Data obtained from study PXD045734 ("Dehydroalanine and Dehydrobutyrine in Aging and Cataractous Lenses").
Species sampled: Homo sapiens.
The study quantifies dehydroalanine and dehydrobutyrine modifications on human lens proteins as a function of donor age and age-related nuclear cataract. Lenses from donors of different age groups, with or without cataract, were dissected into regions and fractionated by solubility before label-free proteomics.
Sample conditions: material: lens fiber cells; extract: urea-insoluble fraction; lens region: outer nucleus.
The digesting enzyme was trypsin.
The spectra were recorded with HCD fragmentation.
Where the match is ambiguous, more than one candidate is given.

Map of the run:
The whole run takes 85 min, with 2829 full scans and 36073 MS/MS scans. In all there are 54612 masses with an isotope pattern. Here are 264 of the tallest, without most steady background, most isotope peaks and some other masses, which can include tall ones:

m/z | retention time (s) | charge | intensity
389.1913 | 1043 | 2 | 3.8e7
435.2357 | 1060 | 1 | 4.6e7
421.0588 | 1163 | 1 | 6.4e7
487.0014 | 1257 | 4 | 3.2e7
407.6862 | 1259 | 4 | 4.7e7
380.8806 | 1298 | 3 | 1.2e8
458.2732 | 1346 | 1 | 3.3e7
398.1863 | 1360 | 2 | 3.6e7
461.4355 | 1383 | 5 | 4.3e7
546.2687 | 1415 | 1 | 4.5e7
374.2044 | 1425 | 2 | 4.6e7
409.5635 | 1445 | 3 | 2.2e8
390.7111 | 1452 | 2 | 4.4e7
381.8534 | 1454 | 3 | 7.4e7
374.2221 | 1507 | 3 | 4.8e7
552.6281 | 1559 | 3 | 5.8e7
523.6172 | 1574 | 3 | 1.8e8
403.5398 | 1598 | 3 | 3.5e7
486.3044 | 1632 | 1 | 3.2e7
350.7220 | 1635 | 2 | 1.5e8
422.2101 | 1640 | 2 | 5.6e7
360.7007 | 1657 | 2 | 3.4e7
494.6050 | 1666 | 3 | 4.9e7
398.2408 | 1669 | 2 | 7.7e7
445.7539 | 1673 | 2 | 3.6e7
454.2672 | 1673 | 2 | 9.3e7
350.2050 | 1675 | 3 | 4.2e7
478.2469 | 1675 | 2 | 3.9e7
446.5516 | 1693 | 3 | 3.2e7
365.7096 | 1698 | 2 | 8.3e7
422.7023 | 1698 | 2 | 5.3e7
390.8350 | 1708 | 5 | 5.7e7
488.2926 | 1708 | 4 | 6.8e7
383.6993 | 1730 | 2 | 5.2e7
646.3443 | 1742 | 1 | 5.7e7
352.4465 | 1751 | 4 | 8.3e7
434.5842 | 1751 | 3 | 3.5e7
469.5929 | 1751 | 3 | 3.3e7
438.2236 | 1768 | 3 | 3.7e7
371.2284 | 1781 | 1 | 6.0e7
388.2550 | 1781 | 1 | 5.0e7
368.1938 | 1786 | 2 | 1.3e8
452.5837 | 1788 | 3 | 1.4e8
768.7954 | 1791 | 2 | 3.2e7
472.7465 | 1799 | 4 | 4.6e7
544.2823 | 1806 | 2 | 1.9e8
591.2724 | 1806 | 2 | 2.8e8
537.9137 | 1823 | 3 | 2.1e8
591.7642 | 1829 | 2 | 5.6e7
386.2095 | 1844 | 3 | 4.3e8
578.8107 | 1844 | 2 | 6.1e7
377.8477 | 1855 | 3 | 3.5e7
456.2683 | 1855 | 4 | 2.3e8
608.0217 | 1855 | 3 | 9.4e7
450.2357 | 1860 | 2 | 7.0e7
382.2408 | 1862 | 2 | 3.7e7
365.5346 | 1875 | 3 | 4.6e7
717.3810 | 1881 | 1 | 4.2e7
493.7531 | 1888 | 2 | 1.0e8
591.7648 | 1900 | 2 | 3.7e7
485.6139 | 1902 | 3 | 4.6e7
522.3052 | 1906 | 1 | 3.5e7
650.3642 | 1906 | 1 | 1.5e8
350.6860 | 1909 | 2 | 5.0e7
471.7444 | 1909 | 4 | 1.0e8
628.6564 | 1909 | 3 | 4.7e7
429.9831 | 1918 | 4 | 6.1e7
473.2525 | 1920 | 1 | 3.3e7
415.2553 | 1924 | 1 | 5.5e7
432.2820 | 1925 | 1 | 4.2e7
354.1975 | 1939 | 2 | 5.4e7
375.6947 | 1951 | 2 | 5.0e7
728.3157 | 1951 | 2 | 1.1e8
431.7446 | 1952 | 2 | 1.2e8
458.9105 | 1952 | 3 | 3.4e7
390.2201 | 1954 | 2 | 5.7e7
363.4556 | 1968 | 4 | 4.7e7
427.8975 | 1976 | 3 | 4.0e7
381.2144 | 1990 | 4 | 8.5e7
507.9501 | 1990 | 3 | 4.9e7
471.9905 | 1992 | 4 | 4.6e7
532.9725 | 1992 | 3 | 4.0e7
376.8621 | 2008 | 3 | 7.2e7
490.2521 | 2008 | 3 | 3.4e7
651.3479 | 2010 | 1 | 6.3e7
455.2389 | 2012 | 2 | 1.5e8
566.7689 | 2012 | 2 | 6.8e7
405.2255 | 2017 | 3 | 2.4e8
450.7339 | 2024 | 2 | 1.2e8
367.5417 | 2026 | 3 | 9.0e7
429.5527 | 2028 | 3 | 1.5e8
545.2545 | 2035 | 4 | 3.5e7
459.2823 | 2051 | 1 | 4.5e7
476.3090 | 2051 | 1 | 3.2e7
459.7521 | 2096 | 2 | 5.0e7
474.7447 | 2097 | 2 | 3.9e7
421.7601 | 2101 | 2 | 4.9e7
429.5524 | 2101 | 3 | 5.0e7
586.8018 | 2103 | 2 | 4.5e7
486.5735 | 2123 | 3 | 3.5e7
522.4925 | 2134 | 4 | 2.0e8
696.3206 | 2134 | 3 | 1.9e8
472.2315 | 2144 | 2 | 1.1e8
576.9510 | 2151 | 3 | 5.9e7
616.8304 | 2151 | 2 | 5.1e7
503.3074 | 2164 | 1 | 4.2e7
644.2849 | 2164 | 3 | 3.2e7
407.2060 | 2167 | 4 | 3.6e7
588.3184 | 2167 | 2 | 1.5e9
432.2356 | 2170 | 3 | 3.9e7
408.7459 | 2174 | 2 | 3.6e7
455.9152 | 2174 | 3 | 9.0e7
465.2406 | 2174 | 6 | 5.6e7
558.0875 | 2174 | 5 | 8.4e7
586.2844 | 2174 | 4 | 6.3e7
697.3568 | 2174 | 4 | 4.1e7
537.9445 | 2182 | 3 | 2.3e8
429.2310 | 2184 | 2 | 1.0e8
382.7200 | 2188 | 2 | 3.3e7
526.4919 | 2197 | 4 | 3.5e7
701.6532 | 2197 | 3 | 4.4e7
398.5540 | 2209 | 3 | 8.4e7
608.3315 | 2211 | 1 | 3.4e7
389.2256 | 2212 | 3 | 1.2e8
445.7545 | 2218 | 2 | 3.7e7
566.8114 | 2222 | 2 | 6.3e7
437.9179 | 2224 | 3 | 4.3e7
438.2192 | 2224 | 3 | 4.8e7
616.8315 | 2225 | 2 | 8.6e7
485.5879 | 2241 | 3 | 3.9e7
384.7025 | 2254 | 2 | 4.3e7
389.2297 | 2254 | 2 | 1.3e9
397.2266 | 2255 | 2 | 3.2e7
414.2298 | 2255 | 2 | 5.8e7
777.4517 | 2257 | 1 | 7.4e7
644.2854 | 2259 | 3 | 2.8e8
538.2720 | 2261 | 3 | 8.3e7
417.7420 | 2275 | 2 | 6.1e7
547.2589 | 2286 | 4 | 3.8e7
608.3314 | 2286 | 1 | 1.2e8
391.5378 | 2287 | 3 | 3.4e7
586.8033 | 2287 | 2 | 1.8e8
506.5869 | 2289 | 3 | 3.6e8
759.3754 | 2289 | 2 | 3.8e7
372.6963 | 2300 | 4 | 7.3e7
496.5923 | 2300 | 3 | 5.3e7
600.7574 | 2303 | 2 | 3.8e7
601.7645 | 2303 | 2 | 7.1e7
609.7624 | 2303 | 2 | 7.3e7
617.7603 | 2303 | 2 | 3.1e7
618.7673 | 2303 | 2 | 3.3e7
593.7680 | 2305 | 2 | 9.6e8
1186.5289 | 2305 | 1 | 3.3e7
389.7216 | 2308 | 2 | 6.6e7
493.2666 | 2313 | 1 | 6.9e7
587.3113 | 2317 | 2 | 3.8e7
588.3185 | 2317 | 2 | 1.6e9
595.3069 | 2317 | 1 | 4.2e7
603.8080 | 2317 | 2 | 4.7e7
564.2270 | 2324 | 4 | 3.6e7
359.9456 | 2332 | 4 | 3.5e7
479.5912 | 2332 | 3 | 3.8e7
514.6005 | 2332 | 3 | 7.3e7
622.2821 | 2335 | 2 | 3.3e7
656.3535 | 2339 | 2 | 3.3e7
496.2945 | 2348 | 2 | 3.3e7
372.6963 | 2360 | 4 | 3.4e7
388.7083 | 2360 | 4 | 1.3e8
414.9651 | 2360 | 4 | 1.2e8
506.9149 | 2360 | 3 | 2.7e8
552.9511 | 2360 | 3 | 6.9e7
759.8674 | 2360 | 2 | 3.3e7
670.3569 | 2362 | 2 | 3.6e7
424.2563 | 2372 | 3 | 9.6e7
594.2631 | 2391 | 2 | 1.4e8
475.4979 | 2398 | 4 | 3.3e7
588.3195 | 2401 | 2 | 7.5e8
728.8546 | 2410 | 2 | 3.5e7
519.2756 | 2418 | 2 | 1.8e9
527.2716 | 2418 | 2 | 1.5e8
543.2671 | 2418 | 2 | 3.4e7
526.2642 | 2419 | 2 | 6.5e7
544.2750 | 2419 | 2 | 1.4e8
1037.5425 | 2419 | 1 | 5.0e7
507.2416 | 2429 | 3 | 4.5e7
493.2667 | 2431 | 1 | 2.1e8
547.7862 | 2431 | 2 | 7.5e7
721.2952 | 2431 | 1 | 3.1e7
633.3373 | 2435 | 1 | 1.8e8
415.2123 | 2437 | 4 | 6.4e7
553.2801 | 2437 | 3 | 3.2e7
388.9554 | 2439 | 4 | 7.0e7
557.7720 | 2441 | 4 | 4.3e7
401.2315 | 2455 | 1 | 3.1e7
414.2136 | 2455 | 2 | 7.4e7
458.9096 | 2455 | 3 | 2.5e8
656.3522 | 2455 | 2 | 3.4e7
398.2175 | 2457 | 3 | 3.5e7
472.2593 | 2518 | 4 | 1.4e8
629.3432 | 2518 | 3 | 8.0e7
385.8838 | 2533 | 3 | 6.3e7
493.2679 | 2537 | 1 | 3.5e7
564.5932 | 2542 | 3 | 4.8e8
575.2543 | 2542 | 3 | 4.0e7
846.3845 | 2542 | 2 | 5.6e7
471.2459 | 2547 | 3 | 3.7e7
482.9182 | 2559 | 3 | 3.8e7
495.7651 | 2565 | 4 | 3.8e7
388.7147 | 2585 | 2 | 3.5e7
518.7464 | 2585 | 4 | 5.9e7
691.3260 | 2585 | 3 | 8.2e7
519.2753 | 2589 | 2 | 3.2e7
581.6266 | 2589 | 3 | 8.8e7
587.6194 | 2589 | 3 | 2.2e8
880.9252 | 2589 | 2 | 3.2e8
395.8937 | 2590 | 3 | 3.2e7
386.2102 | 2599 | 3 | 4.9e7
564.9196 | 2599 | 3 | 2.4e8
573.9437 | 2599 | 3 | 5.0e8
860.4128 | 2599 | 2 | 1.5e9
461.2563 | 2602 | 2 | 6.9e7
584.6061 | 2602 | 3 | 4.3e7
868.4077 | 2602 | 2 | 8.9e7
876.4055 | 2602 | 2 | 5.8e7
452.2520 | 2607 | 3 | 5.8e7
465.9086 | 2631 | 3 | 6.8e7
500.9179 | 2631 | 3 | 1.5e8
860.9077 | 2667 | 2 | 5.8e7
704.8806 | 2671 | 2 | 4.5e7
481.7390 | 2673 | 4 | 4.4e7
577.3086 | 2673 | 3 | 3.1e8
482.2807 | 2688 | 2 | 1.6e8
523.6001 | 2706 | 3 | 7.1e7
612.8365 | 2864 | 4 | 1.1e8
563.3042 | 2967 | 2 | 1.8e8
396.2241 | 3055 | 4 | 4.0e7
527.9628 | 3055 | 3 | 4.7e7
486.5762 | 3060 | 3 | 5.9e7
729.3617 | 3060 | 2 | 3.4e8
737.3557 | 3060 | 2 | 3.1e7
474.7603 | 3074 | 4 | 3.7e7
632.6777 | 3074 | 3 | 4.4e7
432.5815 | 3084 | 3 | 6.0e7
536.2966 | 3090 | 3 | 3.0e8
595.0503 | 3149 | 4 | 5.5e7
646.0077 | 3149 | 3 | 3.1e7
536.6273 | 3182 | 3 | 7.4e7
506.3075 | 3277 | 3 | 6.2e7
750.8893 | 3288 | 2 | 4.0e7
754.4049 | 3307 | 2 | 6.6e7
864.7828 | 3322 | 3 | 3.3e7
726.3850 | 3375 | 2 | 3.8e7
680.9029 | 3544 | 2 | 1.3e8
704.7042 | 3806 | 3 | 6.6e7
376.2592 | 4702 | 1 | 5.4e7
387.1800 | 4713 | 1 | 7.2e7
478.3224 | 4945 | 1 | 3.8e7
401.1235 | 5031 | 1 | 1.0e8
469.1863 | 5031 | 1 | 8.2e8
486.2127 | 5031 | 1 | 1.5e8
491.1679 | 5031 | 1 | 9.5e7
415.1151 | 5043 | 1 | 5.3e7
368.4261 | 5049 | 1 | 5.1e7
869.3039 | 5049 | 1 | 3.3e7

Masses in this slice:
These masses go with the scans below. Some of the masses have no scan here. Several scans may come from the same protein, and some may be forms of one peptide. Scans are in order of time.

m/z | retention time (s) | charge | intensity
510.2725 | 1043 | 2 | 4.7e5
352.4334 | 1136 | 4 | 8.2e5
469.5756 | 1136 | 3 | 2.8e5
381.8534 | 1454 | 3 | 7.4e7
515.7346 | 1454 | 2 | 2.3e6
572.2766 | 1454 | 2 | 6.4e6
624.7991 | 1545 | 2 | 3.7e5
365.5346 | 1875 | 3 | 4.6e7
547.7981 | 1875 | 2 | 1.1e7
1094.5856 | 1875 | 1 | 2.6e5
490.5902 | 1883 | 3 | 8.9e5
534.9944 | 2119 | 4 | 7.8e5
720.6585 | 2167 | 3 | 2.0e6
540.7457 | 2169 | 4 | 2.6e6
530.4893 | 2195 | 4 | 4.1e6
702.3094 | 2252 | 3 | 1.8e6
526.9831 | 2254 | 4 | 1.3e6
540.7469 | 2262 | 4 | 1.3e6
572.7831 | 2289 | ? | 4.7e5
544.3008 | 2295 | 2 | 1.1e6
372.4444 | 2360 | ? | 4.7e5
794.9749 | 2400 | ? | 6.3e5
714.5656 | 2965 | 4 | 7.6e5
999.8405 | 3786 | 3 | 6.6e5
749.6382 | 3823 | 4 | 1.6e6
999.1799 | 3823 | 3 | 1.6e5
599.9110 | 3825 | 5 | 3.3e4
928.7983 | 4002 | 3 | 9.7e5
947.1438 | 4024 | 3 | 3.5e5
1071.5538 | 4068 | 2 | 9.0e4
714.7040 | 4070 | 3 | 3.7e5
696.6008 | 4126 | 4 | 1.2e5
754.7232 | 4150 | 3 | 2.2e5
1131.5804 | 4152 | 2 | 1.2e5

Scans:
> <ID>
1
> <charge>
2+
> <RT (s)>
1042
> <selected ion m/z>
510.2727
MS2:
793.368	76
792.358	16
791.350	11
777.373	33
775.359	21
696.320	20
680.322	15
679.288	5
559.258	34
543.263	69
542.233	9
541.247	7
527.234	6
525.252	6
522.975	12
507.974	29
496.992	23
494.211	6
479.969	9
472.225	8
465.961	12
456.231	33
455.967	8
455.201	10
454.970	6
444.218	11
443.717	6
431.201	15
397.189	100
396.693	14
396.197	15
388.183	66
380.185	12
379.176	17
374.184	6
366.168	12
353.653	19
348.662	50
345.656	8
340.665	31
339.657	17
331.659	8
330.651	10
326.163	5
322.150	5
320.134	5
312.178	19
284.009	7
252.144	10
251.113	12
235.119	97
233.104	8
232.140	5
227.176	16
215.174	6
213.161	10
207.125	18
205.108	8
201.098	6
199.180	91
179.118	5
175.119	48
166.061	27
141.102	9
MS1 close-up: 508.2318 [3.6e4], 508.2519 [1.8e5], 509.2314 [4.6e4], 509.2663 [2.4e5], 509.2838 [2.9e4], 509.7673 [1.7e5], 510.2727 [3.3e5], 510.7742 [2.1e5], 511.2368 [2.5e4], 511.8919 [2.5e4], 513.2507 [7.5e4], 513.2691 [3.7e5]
Explained peaks: y7++ (397.189) | a2 (199.180) | y7 (793.368) | y5 (543.263) | y7-H2O++ (388.183) | y6++ (348.662) | y1 (175.119) | y4 (456.231) | y7-H2O (775.359) | y6 (696.320) | y2 (312.178) | y6-H2O++ (339.657) | b2 (227.176) | int(PH(+15.99)) (251.113) | y5-H2O (525.252) | y6-NH3 (679.288)
Candidates: {"LIPH(+15.99)SGSHR": "long shot", "LIP(+15.99)HSGSHR": "long shot", "LIPHSGSH(+15.99)R": "long shot"}
Positional isomers that this scan does not fully resolve.
From: Gamma-crystallin D (CRYGD, P07320), if the peptide is right

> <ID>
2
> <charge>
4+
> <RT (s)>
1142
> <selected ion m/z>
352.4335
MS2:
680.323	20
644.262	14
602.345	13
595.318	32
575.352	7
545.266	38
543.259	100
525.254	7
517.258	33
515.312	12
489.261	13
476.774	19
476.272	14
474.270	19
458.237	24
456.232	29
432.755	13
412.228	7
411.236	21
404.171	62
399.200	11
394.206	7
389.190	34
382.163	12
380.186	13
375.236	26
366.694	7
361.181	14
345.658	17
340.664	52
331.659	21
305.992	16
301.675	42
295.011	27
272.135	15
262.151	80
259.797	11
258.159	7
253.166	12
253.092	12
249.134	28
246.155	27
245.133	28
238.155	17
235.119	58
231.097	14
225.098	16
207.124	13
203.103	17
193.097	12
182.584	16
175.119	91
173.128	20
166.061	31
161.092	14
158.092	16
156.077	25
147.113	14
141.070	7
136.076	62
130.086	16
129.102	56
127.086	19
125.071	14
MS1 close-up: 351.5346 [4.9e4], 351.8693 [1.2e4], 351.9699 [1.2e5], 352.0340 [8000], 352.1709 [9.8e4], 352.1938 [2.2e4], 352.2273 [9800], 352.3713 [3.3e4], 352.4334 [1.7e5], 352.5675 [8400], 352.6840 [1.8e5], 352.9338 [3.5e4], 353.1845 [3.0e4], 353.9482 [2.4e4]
Explained peaks: y5 (543.259) | y1 (175.119) | b3 (404.171) | y6++ (340.664) | y7++ (389.190) | b4 (517.258) | y4 (456.232) | y6-H2O++ (331.659) | y6 (680.323) | y1-NH3 (158.092) | y5++ (272.135) | y7-H2O++ (380.186) | a4 (489.261) | y7+++ (259.797) | y5-H2O (525.254)
Candidates: {"SC(+57.02)RLIPHSGSHR": "near certain"}
From: Gamma-crystallin D (CRYGD, P07320)

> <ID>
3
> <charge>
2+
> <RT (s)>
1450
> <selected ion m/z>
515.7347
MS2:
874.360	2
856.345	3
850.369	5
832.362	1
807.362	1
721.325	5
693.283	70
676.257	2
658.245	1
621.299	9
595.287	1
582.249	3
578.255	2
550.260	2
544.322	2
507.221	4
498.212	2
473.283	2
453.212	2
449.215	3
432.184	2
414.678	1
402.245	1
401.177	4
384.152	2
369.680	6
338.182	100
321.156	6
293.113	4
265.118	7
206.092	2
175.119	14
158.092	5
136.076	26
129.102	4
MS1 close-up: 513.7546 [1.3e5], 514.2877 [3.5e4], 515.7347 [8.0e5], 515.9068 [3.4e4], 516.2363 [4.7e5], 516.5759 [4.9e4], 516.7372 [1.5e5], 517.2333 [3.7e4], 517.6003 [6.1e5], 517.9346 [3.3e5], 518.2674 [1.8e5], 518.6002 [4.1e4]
Explained peaks: y2 (338.182) | b5 (693.283) | immonium Y (136.076) | y1 (175.119) | a2 (265.118) | y5++ (369.680) | y2-NH3 (321.156) | y6-NH3 (850.369) | y5-NH3 (721.325) | y1-NH3 (158.092) | precursor-NH3++ (507.221) | b2 (293.113) | int(RED) (401.177) | b3 (449.215) | b6 (856.345) | y4 (582.249) | b5-NH3 (676.257) | b4 (578.255) | a4 (550.260) | y3 (453.212) | b3-NH3 (432.184)
Candidates: {"YEREDYR": "near certain"}
From: Gamma-crystallin D (CRYGD, P07320)

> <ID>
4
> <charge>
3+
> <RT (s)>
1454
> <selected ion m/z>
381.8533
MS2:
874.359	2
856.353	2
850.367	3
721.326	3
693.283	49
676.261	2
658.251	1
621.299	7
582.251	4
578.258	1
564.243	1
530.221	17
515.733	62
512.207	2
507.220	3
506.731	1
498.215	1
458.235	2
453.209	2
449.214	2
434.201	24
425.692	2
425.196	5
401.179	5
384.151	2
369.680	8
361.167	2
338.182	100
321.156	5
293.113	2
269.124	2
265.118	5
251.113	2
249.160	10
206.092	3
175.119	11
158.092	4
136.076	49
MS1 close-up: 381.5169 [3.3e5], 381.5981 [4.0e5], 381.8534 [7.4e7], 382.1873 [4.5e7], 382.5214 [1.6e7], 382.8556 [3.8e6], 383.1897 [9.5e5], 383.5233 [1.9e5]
Against scan 3, the neutral mass is about 113.08 Da heavier. The two peak together, so the shorter may have broken off the longer in the ion source. Recurring here: that scan's y1, y2, y3, y4 and y5++.
Explained peaks: y2 (338.182) | y7++ (515.733) | immonium Y (136.076) | y6++ (434.201) | int(ERED) (530.221) | y1 (175.119) | a2 (249.160) | y5++ (369.680) | y2-NH3 (321.156) | int(YE-CO) (265.118) | y6-H2O++ (425.196) | int(RED) (401.179) | y1-NH3 (158.092) | y4 (582.251) | y6-NH3 (850.367) | y5-NH3 (721.326) | y7-NH3++ (507.220) | int(YE) (293.113) | int(YER) (449.214) | y3 (453.209) | y6-NH3++ (425.692) | y5-NH3++ (361.167) | y7-H2O++ (506.731) | y4-H2O (564.243) | int(YERE) (578.258)
Candidates: {"LYEREDYR": "near certain"}
From: Gamma-crystallin D (CRYGD, P07320)

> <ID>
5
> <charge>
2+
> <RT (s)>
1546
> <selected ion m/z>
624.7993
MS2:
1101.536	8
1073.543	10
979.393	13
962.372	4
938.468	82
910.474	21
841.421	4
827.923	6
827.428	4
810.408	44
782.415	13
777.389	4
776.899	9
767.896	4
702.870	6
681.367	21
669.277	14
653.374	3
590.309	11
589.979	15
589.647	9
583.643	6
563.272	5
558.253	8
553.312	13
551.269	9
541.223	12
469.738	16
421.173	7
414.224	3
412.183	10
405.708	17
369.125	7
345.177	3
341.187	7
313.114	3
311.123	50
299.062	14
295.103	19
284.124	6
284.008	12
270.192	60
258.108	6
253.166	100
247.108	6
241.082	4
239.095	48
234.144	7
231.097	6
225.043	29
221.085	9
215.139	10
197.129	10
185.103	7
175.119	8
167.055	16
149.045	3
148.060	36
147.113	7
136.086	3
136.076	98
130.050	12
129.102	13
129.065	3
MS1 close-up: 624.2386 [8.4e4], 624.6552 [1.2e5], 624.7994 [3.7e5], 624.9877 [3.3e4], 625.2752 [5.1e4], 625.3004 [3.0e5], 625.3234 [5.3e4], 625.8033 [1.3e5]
Explained peaks: b2-NH3 (253.166) | immonium Y (136.076) | b8 (938.468) | b2 (270.192) | y2 (311.123) | b7 (810.408) | y1 (148.060) | b6 (681.367) | a8 (910.474) | b7++ (405.708) | b8++ (469.738) | y8 (979.393) | b5 (553.312) | a7 (782.415) | y1-H2O (130.050) | int(PGEQE) (541.223) | int(PGEQ) (412.183) | a9 (1073.543) | b9++ (551.269) | b9 (1101.536) | b6++ (341.187) | y3-H2O (421.173) | int(EQ) (258.108) | int(PGE) (284.124) | y8-NH3 (962.372) | a6 (653.374)
Candidates: {"IRPGEQEQYE": "near certain"}
From: Protein 4.1 (EPB41, P11171)

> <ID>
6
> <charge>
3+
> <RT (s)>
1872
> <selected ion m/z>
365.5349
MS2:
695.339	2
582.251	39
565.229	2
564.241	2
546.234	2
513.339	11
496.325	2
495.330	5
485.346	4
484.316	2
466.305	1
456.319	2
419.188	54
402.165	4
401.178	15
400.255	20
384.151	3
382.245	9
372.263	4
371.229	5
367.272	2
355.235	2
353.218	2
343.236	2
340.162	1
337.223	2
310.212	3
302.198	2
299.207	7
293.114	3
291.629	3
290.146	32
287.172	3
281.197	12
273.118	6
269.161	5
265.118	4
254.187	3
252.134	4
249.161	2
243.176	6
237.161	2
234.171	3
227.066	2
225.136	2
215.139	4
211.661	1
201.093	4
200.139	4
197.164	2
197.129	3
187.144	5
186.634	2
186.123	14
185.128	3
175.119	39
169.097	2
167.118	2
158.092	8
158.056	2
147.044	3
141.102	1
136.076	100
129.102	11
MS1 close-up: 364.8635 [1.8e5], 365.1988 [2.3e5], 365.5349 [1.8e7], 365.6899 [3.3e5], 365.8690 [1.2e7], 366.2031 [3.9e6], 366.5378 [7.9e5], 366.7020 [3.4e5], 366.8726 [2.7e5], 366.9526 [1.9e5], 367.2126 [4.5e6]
Explained peaks: immonium Y (136.076) | y3 (419.188) | y1 (175.119) | y4 (582.251) | y2 (290.146) | b4 (400.255) | y3-H2O (401.178) | b2 (186.123) | b3-H2O (281.197) | b5 (513.339) | b4-H2O (382.245) | y1-NH3 (158.092) | b3 (299.207) | y2-NH3 (273.118) | b5-H2O (495.330) | int(IT-CO) (187.144) | a4 (372.263) | int(YE-CO) (265.118) | y3-H2O++ (201.093) | a5 (485.346) | int(IT) (215.139) | y3-NH3 (402.165) | y4++ (291.629) | int(IT-H2O) (197.129) | int(YE) (293.114) | y4-H2O (564.241) | y4-NH3 (565.229) | int(KIT) (343.236) | b2-NH3 (169.097) | y5 (695.339) | int(KITL) (456.319) | b3-H2O++ (141.102)
Candidates: {"GKITLYEDR": "near certain"}
From: Gamma-crystallin D (CRYGD, P07320)

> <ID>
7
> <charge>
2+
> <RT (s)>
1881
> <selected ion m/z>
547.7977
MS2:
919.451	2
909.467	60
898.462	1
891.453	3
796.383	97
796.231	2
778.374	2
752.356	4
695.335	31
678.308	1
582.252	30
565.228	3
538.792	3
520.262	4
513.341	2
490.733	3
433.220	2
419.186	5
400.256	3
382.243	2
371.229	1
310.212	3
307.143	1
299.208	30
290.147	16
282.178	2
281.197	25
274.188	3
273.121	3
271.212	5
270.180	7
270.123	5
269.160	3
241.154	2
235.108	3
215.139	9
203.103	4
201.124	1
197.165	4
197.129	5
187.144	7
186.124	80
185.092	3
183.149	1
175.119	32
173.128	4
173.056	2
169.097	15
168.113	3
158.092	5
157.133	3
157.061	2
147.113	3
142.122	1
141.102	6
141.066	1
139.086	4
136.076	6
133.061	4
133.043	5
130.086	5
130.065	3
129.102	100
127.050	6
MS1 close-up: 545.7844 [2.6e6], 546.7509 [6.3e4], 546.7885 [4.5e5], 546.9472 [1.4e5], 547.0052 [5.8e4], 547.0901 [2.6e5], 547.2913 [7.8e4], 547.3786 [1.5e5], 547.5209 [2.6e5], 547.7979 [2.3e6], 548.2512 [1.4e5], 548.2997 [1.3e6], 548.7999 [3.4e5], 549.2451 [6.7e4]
Same neutral mass as scan 6, in a different charge state and at about the same time. Shared peaks include that scan's b3, b4, b5, y1, y2, y3, y4 and y5.
Explained peaks: y6 (796.383) | b2 (186.124) | y7 (909.467) | y1 (175.119) | y5 (695.335) | b3 (299.208) | y4 (582.252) | b3-H2O (281.197) | y2 (290.147) | b2-NH3 (169.097) | int(IT) (215.139) | int(IT-CO) (187.144) | immonium Y (136.076) | y3 (419.186) | a3 (271.212) | int(IT-H2O) (197.129) | y1-NH3 (158.092) | y2-NH3 (273.121) | y7-H2O (891.453) | y4-NH3 (565.228) | b4 (400.256) | b2-H2O (168.113) | precursor-H2O++ (538.792) | b3-NH3 (282.178) | y6-H2O (778.374) | b4-H2O (382.243) | b5 (513.341) | y5-NH3 (678.308)
Candidates: {"GKITLYEDR": "near certain"}
From: Gamma-crystallin D (CRYGD, P07320)

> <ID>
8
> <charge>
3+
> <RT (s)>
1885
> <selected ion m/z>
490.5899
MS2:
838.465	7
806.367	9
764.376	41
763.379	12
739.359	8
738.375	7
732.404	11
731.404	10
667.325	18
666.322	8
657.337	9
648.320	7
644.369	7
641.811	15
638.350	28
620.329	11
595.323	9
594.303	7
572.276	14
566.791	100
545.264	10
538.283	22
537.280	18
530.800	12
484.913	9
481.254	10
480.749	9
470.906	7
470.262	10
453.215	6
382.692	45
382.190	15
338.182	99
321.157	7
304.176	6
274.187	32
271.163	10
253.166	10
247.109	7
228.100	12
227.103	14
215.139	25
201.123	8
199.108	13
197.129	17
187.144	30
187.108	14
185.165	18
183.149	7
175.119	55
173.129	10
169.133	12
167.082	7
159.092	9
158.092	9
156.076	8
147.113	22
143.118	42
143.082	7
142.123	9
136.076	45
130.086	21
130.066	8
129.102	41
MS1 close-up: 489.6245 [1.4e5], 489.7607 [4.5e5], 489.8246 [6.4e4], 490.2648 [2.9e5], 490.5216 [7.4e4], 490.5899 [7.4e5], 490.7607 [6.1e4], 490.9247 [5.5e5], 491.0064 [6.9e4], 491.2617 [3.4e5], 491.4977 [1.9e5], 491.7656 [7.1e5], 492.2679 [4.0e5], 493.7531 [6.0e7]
Explained peaks: b8++ (566.791) | y2 (338.182) | y1 (175.119) | immonium Y (136.076) | a1 (143.118) | y9-NH3++ (641.811) | y8++ (572.276) | b5 (732.404) | y1-NH3 (158.092) | precursor-NH3+++ (484.913) | y2-NH3 (321.157) | b9++ (648.320)
Candidates: {"(+57.02)-IRLYEREDYR": "long shot", "IRLYE(+57.02)REDYR": "long shot"}
Positional isomers that this scan does not fully resolve.
From: Gamma-crystallin D (CRYGD, P07320), if the peptide is right

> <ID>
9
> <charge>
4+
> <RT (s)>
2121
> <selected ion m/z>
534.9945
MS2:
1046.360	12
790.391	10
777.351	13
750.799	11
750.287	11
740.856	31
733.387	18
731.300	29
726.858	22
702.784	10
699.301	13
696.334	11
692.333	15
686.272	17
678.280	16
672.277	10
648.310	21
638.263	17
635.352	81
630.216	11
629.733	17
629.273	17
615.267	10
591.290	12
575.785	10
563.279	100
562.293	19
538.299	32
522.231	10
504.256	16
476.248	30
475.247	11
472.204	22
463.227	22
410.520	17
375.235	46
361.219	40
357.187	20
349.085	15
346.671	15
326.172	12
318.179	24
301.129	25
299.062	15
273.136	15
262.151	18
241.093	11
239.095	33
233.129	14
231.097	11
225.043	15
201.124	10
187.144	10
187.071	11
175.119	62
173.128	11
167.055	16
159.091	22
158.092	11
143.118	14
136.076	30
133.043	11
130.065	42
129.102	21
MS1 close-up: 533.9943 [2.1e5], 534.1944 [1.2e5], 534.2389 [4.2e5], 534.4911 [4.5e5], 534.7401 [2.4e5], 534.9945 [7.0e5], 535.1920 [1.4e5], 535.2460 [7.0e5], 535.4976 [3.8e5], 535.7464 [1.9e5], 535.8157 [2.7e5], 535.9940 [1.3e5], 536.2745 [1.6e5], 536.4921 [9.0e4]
Explained peaks: y5 (563.279) | y1 (175.119) | y3 (361.219) | immonium Y (136.076) | y4 (476.248) | b12++ (731.300) | immonium W (159.091) | b8++ (472.204) | y7 (733.387) | b10++ (629.273) | b6 (678.280) | y5-H2O++ (273.136) | y1-NH3 (158.092) | b11++ (702.784)
Candidates: {"RGDYADHQQWM(+15.99)GLSDSVR": "near certain"}
From: Gamma-crystallin D (CRYGD, P07320)

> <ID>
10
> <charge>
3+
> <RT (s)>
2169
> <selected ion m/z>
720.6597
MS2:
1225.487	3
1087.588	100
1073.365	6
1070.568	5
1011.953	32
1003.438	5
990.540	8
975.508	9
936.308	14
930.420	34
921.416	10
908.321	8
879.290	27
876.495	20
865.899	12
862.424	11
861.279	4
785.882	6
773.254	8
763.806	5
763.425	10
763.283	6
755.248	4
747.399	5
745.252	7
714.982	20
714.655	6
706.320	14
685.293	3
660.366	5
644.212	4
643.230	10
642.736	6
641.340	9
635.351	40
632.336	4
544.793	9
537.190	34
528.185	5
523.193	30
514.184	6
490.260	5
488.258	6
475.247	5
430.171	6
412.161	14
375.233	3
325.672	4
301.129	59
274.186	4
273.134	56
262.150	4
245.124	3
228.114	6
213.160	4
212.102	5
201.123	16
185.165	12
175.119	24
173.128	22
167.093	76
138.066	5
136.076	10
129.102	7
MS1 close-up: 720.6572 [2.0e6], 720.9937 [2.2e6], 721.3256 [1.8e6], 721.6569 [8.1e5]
Explained peaks: y9 (1087.588) | b2 (301.129) | a2 (273.134) | y5 (635.351) | y15++ (930.420) | b8++ (537.190) | y16++ (1011.953) | b7 (879.290) | y1 (175.119) | int(LS-CO) (173.128) | y7 (876.495) | precursor-NH3+++ (714.982) | int(LS) (201.123) | b3-H2O (412.161) | y14++ (865.899) | immonium Y (136.076) | y15-H2O++ (921.416) | y10++ (641.340) | y8 (990.540) | b3 (430.171) | b8 (1073.365) | y13++ (785.882) | b10++ (642.736) | precursor-H2O+++ (714.655) | y9-NH3 (1070.568) | int(PN) (212.102) | y16-NH3++ (1003.438) | b8-H2O++ (528.185) | y10-H2O++ (632.336) | y2 (262.150) | b7-H2O (861.279) | y2-NH3 (245.124) | y3 (375.233)
Candidates: {"HYEC(+57.02)SSDH(+57.02)PNLQPYLSR": "very likely"}
From: Gamma-crystallin D (CRYGD, P07320)

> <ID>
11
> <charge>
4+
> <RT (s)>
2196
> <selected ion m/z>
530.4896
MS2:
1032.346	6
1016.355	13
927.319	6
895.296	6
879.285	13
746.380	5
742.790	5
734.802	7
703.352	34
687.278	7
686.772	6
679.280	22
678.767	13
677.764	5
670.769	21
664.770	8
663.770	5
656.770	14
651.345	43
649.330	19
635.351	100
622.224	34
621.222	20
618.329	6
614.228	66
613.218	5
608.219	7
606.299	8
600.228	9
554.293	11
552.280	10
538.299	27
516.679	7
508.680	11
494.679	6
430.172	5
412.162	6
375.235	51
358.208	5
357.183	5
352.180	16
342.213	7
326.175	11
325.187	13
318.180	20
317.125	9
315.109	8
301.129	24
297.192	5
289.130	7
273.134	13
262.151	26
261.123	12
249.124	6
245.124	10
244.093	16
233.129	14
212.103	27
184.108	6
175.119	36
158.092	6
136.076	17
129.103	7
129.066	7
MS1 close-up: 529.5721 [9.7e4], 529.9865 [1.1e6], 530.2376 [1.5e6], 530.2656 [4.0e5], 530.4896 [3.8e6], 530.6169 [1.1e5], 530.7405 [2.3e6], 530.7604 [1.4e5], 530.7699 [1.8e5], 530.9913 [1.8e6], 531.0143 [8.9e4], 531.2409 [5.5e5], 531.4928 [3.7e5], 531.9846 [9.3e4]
Explained peaks: y5 (635.351) | y3 (375.235) | y1 (175.119) | b10++ (622.224) | y4 (538.299) | y2 (262.151) | b2 (301.129) | y5++ (318.180) | immonium Y (136.076) | int(PY-CO) (233.129) | b7 (879.285) | b11++ (678.767) | b8 (1016.355) | a2 (273.134) | int(PY) (261.123) | b8++ (508.680) | y2-NH3 (245.124) | y1-NH3 (158.092) | y5-NH3 (618.329) | b3-H2O (412.162) | y6-NH3 (746.380) | b3 (430.172) | b12++ (742.790) | b10-H2O++ (613.218) | y3-NH3 (358.208)
Candidates: {"HYEC(+57.02)SSDHP(+15.99)NLQPYLSR": "long shot", "HYEC(+57.02)SSDH(+15.99)PNLQPYLSR": "long shot"}
Positional isomers that this scan does not fully resolve.
From: Gamma-crystallin D (CRYGD, P07320), if the peptide is right

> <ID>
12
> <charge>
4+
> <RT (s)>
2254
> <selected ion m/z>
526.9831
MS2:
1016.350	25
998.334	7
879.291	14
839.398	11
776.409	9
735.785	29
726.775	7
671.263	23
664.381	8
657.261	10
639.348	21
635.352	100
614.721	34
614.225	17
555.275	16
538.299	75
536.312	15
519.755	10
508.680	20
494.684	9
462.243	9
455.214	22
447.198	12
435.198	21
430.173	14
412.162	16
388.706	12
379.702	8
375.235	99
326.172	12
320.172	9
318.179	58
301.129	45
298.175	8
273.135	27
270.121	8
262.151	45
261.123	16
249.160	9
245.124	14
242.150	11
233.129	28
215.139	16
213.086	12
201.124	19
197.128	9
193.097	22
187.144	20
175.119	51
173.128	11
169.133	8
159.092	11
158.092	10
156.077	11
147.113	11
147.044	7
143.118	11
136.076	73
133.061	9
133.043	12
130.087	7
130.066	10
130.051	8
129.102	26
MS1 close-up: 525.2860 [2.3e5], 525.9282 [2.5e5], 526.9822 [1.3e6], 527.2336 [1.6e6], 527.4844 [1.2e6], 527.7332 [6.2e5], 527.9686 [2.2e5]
Against scan 10, the neutral mass is about 55.05 Da lighter. The peaks in common include that scan's b2, b3, b7, y1, y2, y3 and y5.
Explained peaks: y5 (635.352) | y3 (375.235) | y4 (538.299) | immonium Y (136.076) | y5++ (318.179) | y1 (175.119) | b2 (301.129) | y2 (262.151) | b10++ (614.721) | b12++ (735.785) | int(PY-CO) (233.129) | a2 (273.135) | b8 (1016.350) | b11++ (671.263) | int(PN(+0.98)LQ(+0.98)) (455.214) | b8++ (508.680) | int(LS) (201.124) | int(PY) (261.123) | b3-H2O (412.162) | b3 (430.173) | y2-NH3 (245.124) | b7 (879.291) | immonium C(cam) (133.043) | int(PN(+0.98)L) (326.172) | int(PN(+0.98)) (213.086) | int(LS-CO) (173.128) | y1-NH3 (158.092) | b8-H2O (998.334) | b12-H2O++ (726.775)
Candidates: {"HYEC(+57.02)SSDHPN(+0.98)LQ(+0.98)PYLSR": "very likely", "HYEC(+57.02)SSDHPN(+0.98)LQPYLSR at M+1": "long shot"}
The 1 Da shift has two readings: isotope or deamidation.
From: Gamma-crystallin D (CRYGD, P07320)

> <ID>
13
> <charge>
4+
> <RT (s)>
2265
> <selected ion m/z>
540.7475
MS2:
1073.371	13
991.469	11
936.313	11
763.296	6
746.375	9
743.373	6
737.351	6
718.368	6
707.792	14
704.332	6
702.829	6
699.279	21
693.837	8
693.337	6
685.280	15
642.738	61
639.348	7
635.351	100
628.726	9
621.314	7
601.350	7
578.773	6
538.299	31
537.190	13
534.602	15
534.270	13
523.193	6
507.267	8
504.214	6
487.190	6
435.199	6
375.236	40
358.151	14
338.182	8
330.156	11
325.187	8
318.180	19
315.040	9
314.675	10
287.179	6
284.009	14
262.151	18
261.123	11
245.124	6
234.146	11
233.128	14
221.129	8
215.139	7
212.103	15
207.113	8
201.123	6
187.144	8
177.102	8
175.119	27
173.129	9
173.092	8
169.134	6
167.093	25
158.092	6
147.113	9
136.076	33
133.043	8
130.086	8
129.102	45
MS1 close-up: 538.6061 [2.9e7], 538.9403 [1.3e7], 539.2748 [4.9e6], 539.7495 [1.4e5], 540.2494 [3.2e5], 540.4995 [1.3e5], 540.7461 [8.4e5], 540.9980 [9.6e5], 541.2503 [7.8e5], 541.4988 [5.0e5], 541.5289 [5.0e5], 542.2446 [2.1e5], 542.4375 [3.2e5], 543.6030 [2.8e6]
The same neutral mass as scan 10, at another charge, but 2 min later. A modification may sit on another residue here, which would move the fragments between the two sites. The peaks in common include scan 10's b8, b8++, b10++, y1, y2, y3 and y5.
Explained peaks: y5 (635.351) | b10++ (642.738) | y3 (375.236) | immonium Y (136.076) | y4 (538.299) | y1 (175.119) | a1 (167.093) | b11++ (699.279) | y5++ (318.180) | y2 (262.151) | int(PN) (212.103) | b2 (358.151) | int(PY-CO) (233.128) | b8++ (537.190) | b8 (1073.371) | int(PY) (261.123) | a2 (330.156) | b7 (936.313) | y6-NH3 (746.375) | int(LS-CO) (173.129) | immonium C(cam) (133.043) | int(PNL) (325.187) | int(LS) (201.123) | b3 (487.190) | y1-NH3 (158.092) | y2-NH3 (245.124)
Candidates: {"(+57.02)-HYEC(+57.02)SSDHPNLQPYLSR": "toss-up", "H(+57.02)YEC(+57.02)SSDHPNLQPYLSR": "long shot"}
Positional isomers that this scan does not fully resolve.
From: Gamma-crystallin D (CRYGD, P07320), if the peptide is right

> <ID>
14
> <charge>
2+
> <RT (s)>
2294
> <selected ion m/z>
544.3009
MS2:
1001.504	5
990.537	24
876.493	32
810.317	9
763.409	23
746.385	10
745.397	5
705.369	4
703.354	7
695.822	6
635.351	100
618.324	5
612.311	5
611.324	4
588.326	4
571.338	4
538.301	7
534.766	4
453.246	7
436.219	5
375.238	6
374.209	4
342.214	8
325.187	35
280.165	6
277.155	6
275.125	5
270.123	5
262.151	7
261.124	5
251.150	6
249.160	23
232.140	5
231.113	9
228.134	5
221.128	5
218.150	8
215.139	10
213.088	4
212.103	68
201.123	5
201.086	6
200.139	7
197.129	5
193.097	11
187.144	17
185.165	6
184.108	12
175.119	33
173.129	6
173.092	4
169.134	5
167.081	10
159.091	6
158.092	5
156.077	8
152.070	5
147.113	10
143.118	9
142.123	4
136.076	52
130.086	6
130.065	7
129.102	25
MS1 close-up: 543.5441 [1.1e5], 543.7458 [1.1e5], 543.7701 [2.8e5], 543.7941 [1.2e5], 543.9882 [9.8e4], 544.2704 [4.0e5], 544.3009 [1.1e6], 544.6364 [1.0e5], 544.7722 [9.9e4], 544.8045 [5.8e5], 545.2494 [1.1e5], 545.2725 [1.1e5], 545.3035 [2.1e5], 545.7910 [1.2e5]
Compared with scan 10, this peptide measures about 1072.37 Da lighter. Shared peaks include scan 10's y1, y2, y3, y5, y7 and y8.
Explained peaks: y5 (635.351) | b2 (212.103) | immonium Y (136.076) | b3 (325.187) | y1 (175.119) | y7 (876.493) | y8 (990.537) | int(YL-CO) (249.160) | y6 (763.409) | a2 (184.108) | y6-NH3 (746.385) | y2 (262.151) | y4 (538.301) | b4 (453.246) | int(NL-CO) (200.139) | int(LS-CO) (173.129) | int(YL) (277.155) | y3 (375.238) | int(LS) (201.123) | b4-NH3 (436.219) | y1-NH3 (158.092) | y5-NH3 (618.324) | int(PY) (261.124) | y6-H2O (745.397) | int(NL) (228.134) | int(PYL) (374.209)
Candidates: {"PNLQPYLSR": "near certain"}
From: Gamma-crystallin D (CRYGD, P07320)

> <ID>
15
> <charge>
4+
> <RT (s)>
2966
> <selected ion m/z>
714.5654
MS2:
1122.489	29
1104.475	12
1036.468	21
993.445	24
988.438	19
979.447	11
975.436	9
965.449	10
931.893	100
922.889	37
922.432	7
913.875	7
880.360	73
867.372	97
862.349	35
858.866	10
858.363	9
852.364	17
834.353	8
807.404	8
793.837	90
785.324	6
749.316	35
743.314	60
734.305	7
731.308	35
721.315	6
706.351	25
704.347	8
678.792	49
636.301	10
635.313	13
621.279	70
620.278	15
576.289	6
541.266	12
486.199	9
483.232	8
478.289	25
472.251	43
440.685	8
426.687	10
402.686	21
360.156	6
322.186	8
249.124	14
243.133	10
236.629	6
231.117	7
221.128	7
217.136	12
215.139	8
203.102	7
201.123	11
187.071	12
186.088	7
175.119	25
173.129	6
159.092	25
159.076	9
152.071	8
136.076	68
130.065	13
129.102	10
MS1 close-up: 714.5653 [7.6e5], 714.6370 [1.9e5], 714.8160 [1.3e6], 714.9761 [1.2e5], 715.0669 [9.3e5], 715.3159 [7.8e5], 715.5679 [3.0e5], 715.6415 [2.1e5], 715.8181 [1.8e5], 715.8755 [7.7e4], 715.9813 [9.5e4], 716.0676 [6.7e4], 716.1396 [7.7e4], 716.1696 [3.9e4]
Explained peaks: y14++ (931.893) | y13++ (867.372) | y12++ (793.837) | b7 (880.360) | y9++ (621.279) | immonium Y (136.076) | y11++ (743.314) | y10++ (678.792) | y14-H2O++ (922.889) | b6 (749.316) | b7-H2O (862.349) | b6-H2O (731.308) | b9 (1122.489) | y3 (478.289) | y1 (175.119) | b8 (993.445) | y15++ (988.438) | a7 (852.364) | int(FT) (249.124) | y8++ (541.266) | b9-H2O (1104.475) | int(IE) (243.133) | y13-NH3++ (858.866) | a8 (965.449) | b8-H2O (975.436) | y13-H2O++ (858.363) | y2 (322.186) | int(IE-CO) (215.139) | b7++ (440.685) | y5-NH3 (704.347) | int(FT-CO) (221.128) | y11-H2O++ (734.305) | int(GQ) (186.088) | y4-NH3 (576.289) | y12-NH3++ (785.324)
Candidates: {"EDYRGQMIEFTEDC(+57.02)SC(+57.02)LQDRFR": "near certain"}
From: Gamma-crystallin D (CRYGD, P07320)

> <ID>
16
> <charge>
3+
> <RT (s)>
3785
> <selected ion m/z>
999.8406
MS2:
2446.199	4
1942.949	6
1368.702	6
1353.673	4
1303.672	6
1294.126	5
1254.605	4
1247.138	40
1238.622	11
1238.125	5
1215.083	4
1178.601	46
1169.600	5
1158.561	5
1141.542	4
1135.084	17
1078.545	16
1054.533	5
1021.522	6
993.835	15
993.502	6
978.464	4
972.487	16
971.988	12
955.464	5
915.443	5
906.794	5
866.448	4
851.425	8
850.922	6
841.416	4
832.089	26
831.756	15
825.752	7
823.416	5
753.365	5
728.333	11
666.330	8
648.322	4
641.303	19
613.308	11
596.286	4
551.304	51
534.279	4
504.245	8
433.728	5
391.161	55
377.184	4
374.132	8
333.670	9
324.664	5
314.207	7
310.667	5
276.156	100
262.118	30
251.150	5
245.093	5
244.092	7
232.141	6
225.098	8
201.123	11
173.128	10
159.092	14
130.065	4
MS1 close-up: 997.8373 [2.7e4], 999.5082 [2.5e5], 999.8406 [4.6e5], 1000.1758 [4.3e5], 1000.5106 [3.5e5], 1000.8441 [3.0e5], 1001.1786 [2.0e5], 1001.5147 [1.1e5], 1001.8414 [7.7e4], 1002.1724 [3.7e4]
Explained peaks: y4++ (276.156) | b3 (391.161) | y4 (551.304) | y20++ (1178.601) | y21++ (1247.138) | b2 (262.118) | b5 (641.303) | y19++ (1135.084) | y18++ (1078.545) | y16++ iso1 (972.487) | precursor-NH3+++ (993.835) | immonium W (159.092) | y16++ (971.988) | int(SL) (201.123) | a5 (613.308) | b6 (728.333) | y21-NH3++ (1238.622) | int(SL-CO) (173.128) | y5++ (333.670) | int(HS) (225.098) | y5 (666.330) | y14++ iso1 (851.425) | b3-NH3 (374.132) | b4 (504.245) | int(NE) (244.092) | y14++ (850.922) | y17++ (1021.522) | y16 (1942.949) | precursor-H2O+++ (993.502) | y22++ (1303.672) | y2 (232.141) | y6 (753.365) | y21-H2O++ (1238.125) | b9 (1054.533) | y9 (1158.561) | int(IH) (251.150) | b2-NH3 (245.093) | y7++ (433.728) | b8 (955.464) | y20-H2O++ (1169.600) | b7-H2O (823.416) | y15++ (915.443) | y4-NH3 (534.279) | b7 (841.416) | b21-NH3++ (1215.083) | y8-NH3 (978.464) | b12 (1353.673) | y7 (866.448) | y10-NH3 (1254.605) | y6++ (377.184) | b21 (2446.199)
Candidates: {"FNEIHSLNVLEGSWVLYELSN(+0.98)YRGR at M+1": "very likely"}
From: Gamma-crystallin D (CRYGD, P07320)

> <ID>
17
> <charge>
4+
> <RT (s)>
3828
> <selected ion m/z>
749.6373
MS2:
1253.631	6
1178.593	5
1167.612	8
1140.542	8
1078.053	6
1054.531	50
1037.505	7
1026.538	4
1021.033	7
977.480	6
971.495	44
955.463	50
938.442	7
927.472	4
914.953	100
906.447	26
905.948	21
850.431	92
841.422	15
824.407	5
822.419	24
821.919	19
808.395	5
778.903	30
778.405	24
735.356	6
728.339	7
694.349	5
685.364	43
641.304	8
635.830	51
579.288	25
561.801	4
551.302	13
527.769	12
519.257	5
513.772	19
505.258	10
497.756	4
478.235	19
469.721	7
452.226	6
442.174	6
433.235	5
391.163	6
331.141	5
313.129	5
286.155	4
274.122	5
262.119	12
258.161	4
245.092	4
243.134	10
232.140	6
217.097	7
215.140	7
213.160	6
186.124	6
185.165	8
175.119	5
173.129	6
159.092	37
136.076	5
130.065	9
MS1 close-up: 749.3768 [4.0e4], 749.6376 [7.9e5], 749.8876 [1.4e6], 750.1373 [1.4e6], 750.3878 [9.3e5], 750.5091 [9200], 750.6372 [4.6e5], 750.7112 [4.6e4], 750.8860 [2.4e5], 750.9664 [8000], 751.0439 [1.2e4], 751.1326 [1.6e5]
Explained peaks: y15++ (914.953) | y14++ (850.431) | y10++ (635.830) | b9 (1054.531) | b8 (955.463) | y16++ (971.495) | y11++ (685.364) | immonium W (159.092) | y12++ iso1 (778.903) | y15-NH3++ (906.447) | y9++ (579.288) | y13++ iso1 (822.419) | y12++ (778.405) | y15-H2O++ (905.948) | b8++ (478.235) | y13++ (821.919) | b7 (841.422) | y4 (551.302) | b9++ (527.769) | b2 (262.119) | int(EI) (243.134) | b5 (641.304) | y9-NH3 (1140.542) | b10 (1167.612) | int(VL-CO) (185.165) | int(EI-CO) (215.140) | b9-NH3 (1037.505) | b8-NH3 (938.442) | y17++ (1021.033) | b6 (728.339) | b8-NH3++ (469.721) | y2 (232.140) | int(HSLN) (452.226) | y8-NH3 (977.480) | y6-NH3 (735.356) | y10-NH3 (1253.631) | int(VL) (213.160) | b3 (391.163) | y18++ (1078.053) | y7++ (433.235) | b9-NH3++ (519.257) | int(GSW) (331.141) | y1 (175.119) | int(GSW-H2O) (313.129) | immonium Y (136.076) | y8++ (497.756) | int(WV-CO) (258.161) | int(WV) (286.155) | a9 (1026.538) | a8 (927.472) | b2-NH3 (245.092)
Candidates: {"FNEIHSLNVLEGSWVLYELSNYRGR": "near certain"}
From: Gamma-crystallin D (CRYGD, P07320)

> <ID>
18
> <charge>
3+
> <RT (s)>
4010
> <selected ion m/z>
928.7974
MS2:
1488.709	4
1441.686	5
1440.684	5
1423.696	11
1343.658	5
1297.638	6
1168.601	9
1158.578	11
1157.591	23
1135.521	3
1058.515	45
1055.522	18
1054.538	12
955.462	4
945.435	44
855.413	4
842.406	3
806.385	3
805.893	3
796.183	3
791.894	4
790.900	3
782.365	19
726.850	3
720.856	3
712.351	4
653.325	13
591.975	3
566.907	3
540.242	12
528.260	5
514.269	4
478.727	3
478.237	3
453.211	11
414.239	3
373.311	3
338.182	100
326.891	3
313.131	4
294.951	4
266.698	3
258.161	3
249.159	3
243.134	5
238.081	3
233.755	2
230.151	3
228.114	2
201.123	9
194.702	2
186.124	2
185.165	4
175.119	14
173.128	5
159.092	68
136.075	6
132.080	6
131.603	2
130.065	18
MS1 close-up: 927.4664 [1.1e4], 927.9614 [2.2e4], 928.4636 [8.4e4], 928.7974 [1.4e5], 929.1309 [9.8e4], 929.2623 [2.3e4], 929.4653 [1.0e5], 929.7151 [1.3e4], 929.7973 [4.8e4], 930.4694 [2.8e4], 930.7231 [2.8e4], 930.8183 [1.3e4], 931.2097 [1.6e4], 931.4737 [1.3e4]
Explained peaks: y2 (338.182) | immonium W (159.092) | y8 (1058.515) | y7 (945.435) | y9 (1157.591) | y6 (782.365) | b9 (1055.522) | y1 (175.119) | y5 (653.325) | y4 (540.242) | y3 (453.211) | b13-H2O (1423.696) | int(SL) (201.123) | b10 (1168.601) | immonium Y (136.075) | b11 (1297.638) | int(SL-CO) (173.128) | y10 (1343.658) | b13 (1441.686) | b9++ (528.260) | int(EI) (243.134) | b5-NH3++ (313.131) | b13-H2O++ (712.351) | b15-NH3++ (855.413) | b8++ (478.727) | b7 (842.406)
Candidates: {"FN(+0.98)EIHSLNVLEGSWVLYELSN(+0.98)YR": "very likely"}
From: Gamma-crystallin D (CRYGD, P07320)

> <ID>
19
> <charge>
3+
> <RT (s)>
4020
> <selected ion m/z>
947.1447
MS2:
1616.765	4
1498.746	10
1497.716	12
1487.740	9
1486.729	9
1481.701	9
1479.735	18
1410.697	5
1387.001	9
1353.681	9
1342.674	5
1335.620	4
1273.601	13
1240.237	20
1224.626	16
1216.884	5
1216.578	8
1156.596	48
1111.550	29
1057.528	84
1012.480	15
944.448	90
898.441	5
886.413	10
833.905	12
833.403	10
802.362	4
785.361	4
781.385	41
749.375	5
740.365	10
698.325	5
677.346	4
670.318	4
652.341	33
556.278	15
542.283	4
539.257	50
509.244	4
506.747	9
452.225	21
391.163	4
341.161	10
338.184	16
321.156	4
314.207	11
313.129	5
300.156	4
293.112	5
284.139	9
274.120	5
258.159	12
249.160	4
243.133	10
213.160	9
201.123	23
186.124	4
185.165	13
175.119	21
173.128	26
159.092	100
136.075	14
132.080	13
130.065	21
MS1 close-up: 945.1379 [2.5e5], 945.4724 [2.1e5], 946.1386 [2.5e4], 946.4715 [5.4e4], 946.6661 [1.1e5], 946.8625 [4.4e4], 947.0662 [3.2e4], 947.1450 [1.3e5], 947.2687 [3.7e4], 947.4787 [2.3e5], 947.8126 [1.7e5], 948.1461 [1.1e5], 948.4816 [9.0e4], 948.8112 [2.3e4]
Compared with scan 17, the neutral mass is about 156.11 Da lighter. The peaks in common include scan 17's b3 and y1. Shifted by that mass: that scan's b9 to 898.441 (b7 here).
Explained peaks: immonium W (159.092) | y7 (944.448) | y8 (1057.528) | y4 (539.257) | y9 (1156.596) | y6 (781.385) | y5 (652.341) | b9 (1111.550) | int(SL-CO) (173.128) | int(SL) (201.123) | y1 (175.119) | y3 (452.225) | b13-H2O (1479.735) | y2 (338.184) | b10 (1224.626) | b8 (1012.480) | b9++ (556.278) | immonium Y (136.075) | int(VL-CO) (185.165) | b14-NH3++ (833.905) | b13 (1497.716) | int(EI) (243.133) | b13-H2O++ (740.365) | b14-H2O++ (833.403) | y12 iso1 (1487.740) | int(VL) (213.160) | b11 (1353.681) | b8++ (506.747) | y12 (1486.729) | b5 (698.325) | b7 (898.441) | int(YE) (293.112) | b12 (1410.697) | b13++ (749.375) | y10 (1342.674) | int(SW) (274.120) | int(LEG) (300.156) | int(H(+57.02)SLN) (509.244) | b11++ (677.346) | y2-NH3 (321.156) | b6 (785.361) | b3 (391.163)
Candidates: {"FNEIH(+57.02)SLNVLEGSWVLYELSNYR": "toss-up", "FNE(+57.02)IHSLNVLEGSWVLYELSNYR": "long shot"}
Positional isomers that this scan does not fully resolve.
From: Gamma-crystallin D (CRYGD, P07320), if the peptide is right

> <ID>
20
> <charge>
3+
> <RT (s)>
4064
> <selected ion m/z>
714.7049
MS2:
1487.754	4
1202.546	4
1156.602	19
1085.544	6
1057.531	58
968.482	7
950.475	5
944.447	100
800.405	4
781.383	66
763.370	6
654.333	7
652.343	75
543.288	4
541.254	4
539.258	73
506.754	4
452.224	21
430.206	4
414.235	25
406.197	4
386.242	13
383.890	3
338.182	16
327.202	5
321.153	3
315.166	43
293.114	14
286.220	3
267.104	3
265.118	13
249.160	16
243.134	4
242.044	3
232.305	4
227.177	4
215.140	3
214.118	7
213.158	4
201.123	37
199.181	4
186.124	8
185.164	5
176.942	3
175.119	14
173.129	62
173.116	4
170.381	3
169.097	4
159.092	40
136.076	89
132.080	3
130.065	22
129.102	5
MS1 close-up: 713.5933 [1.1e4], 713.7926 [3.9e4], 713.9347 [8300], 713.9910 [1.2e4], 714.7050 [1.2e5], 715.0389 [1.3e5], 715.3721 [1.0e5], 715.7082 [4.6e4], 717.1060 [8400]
Explained peaks: y7 (944.447) | immonium Y (136.076) | y5 (652.343) | y4 (539.258) | y6 (781.383) | a2 (173.129) | y8 (1057.531) | b3 (315.166) | immonium W (159.092) | b2 (201.123) | b4 (414.235) | y3 (452.224) | y9 (1156.602) | y2 (338.182) | int(YE) (293.114) | y1 (175.119) | int(YE-CO) (265.118) | a4 (386.242) | int(NV-CO) (186.124) | b9-H2O (968.482) | int(NV) (214.118) | y6-H2O (763.370) | int(VL-CO) (185.164) | int(LNV) (327.202) | int(GSWV) (430.206) | int(LE) (243.134) | int(LYE) (406.197) | int(VL) (213.158) | y2-NH3 (321.153) | int(LE-CO) (215.140)
Candidates: {"SLNVLEGSWVLYELSNYR": "near certain"}
From: Gamma-crystallin D (CRYGD, P07320)

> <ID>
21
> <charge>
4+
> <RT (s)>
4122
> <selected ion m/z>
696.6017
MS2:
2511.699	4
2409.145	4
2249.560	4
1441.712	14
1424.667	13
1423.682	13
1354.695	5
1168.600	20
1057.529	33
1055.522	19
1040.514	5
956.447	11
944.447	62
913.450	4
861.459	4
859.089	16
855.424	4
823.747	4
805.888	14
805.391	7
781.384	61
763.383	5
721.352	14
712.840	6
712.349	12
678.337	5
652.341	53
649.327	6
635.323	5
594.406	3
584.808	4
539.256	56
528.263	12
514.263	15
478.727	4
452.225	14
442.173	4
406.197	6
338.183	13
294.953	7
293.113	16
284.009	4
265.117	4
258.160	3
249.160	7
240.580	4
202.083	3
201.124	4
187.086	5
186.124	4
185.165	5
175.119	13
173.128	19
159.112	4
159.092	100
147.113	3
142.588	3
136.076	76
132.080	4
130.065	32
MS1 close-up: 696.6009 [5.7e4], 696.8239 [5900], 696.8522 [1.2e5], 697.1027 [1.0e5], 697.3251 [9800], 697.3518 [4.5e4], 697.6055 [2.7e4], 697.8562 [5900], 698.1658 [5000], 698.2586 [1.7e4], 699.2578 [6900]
Compared with scan 18, this peptide measures about 0.99 Da lighter. Shared peaks include that scan's b8++, b9, b9++, b10, y1 and y2. Shifted by that mass: that scan's y3 to 452.225, y4 to 539.256, y5 to 652.341, y6 to 781.384, y7 to 944.447.
Explained peaks: immonium W (159.092) | immonium Y (136.076) | y7 (944.447) | y6 (781.384) | y4 (539.256) | y5 (652.341) | y8 (1057.529) | b10 (1168.600) | int(SL-CO) (173.128) | b9 (1055.522) | int(YE) (293.113) | y3 (452.225) | b13++ (721.352) | y2 (338.183) | b13-NH3 (1424.667) | y1 (175.119) | b13-H2O (1423.682) | b9++ (528.263) | b13-H2O++ (712.349) | b8 (956.447) | b14-H2O++ (805.391) | b13-NH3++ (712.840) | b11++ (649.327) | int(LYE) (406.197) | y8-NH3 (1040.514) | int(SL) (201.124) | b8++ (478.727) | int(YE-CO) (265.117) | b10++ (584.808) | int(SN) (202.083)
Candidates: {"FN(+0.98)EIHSLNVLEGSWVLYELSNYR": "likely", "FNEIHSLN(+0.98)VLEGSWVLYELSNYR": "long shot"}
Positional isomers that this scan does not fully resolve.
From: Gamma-crystallin D (CRYGD, P07320)

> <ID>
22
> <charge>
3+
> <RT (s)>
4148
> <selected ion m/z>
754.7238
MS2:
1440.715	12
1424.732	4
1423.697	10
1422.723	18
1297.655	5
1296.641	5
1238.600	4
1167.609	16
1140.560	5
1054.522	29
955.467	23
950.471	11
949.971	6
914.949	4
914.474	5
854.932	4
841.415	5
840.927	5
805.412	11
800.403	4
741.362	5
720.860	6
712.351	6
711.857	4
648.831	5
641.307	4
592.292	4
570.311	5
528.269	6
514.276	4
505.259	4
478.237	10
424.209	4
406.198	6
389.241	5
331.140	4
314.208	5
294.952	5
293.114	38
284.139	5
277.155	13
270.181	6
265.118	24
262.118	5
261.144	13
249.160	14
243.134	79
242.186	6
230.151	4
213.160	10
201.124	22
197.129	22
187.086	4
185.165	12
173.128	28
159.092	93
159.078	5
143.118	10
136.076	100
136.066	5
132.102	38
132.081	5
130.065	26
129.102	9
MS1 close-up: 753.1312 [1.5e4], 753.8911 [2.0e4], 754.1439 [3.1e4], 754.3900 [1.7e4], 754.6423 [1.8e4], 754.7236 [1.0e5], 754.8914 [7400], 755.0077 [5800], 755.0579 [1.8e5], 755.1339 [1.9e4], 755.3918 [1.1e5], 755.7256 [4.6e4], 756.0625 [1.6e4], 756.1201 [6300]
Compared with scan 17, the neutral mass is about 733.37 Da lighter. The peaks in common include scan 17's b2, b5, b7, b8, b8++, b9 and b10.
Explained peaks: immonium Y (136.076) | immonium W (159.092) | y2-H2O (243.134) | int(YE) (293.114) | y1 (132.102) | b9 (1054.522) | int(SL-CO) (173.128) | int(YE-CO) (265.118) | b8 (955.467) | int(SL) (201.124) | b13-H2O (1422.723) | b10 (1167.609) | int(LY-CO) (249.160) | y2 (261.144) | int(LY) (277.155) | int(VL-CO) (185.165) | b13 (1440.715) | int(VL) (213.160) | b13-NH3 (1423.697) | b8++ (478.237) | y3-H2O (406.198) | b13-NH3++ (712.351) | b13++ (720.860) | b11 iso1 (1297.655) | b11 (1296.641) | b2 (262.118) | b11++ (648.831) | b7 (841.415) | b15-NH3++ (854.932) | int(GSW) (331.140) | b13-H2O++ (711.857) | y3 (424.209) | b5 (641.307)
Candidates: {"FNEIHSLNVLEGSWVLYEL": "near certain"}
From: Gamma-crystallin D (CRYGD, P07320)

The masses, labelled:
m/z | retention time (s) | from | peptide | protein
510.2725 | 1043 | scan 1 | LIPH(+15.99)SGSHR (only a guess) | CRYGD, if the peptide is right
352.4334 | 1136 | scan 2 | SC(+57.02)RLIPHSGSHR | CRYGD
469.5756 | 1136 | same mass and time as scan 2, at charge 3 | SC(+57.02)RLIPHSGSHR | CRYGD
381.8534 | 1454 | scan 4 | LYEREDYR | CRYGD
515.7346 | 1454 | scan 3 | YEREDYR | CRYGD
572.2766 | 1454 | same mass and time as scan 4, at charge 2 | LYEREDYR | CRYGD
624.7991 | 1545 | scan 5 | IRPGEQEQYE | EPB41
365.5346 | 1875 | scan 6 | GKITLYEDR | CRYGD
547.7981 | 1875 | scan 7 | GKITLYEDR | CRYGD
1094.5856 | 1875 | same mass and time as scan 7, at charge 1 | GKITLYEDR | CRYGD
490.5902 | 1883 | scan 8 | (+57.02)-IRLYEREDYR (only a guess) | CRYGD, if the peptide is right
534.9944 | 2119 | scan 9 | RGDYADHQQWM(+15.99)GLSDSVR | CRYGD
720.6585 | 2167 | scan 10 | HYEC(+57.02)SSDH(+57.02)PNLQPYLSR | CRYGD
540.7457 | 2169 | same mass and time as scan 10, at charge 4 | HYEC(+57.02)SSDH(+57.02)PNLQPYLSR | CRYGD
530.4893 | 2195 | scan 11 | HYEC(+57.02)SSDHP(+15.99)NLQPYLSR (only a guess) | CRYGD, if the peptide is right
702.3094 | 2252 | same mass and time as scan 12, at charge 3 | HYEC(+57.02)SSDHPN(+0.98)LQ(+0.98)PYLSR | CRYGD
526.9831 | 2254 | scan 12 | HYEC(+57.02)SSDHPN(+0.98)LQ(+0.98)PYLSR | CRYGD
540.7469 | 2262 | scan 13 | (+57.02)-HYEC(+57.02)SSDHPNLQPYLSR (uncertain) | CRYGD, if the peptide is right
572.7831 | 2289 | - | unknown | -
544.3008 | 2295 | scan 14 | PNLQPYLSR | CRYGD
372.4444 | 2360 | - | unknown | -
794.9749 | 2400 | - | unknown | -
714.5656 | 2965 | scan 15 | EDYRGQMIEFTEDC(+57.02)SC(+57.02)LQDRFR | CRYGD
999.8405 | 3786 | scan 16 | FNEIHSLNVLEGSWVLYELSN(+0.98)YRGR at M+1 | CRYGD
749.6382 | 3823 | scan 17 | FNEIHSLNVLEGSWVLYELSNYRGR | CRYGD
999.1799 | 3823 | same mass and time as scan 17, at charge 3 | FNEIHSLNVLEGSWVLYELSNYRGR | CRYGD
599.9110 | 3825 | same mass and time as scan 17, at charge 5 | FNEIHSLNVLEGSWVLYELSNYRGR | CRYGD
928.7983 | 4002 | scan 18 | FN(+0.98)EIHSLNVLEGSWVLYELSN(+0.98)YR | CRYGD
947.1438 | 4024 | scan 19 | FNEIH(+57.02)SLNVLEGSWVLYELSNYR (uncertain) | CRYGD, if the peptide is right
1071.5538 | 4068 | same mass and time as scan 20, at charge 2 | SLNVLEGSWVLYELSNYR | CRYGD
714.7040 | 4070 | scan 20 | SLNVLEGSWVLYELSNYR | CRYGD
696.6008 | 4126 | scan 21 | FN(+0.98)EIHSLNVLEGSWVLYELSNYR (site uncertain) | CRYGD
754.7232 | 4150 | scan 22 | FNEIHSLNVLEGSWVLYEL | CRYGD
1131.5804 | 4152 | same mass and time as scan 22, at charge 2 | FNEIHSLNVLEGSWVLYEL | CRYGD

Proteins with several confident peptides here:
- Scans 2, 3, 4, 6, 7, 9, 10, 12, 14, 15, 16, 17, 18, 20, 21 and 22: 12 peptides of Gamma-crystallin D (CRYGD, P07320). These scans cover residues 2-10, 16-32, 60-89 and 92-142 of its 174 residues. Scans 1, 8, 11, 13 and 19 may belong here too.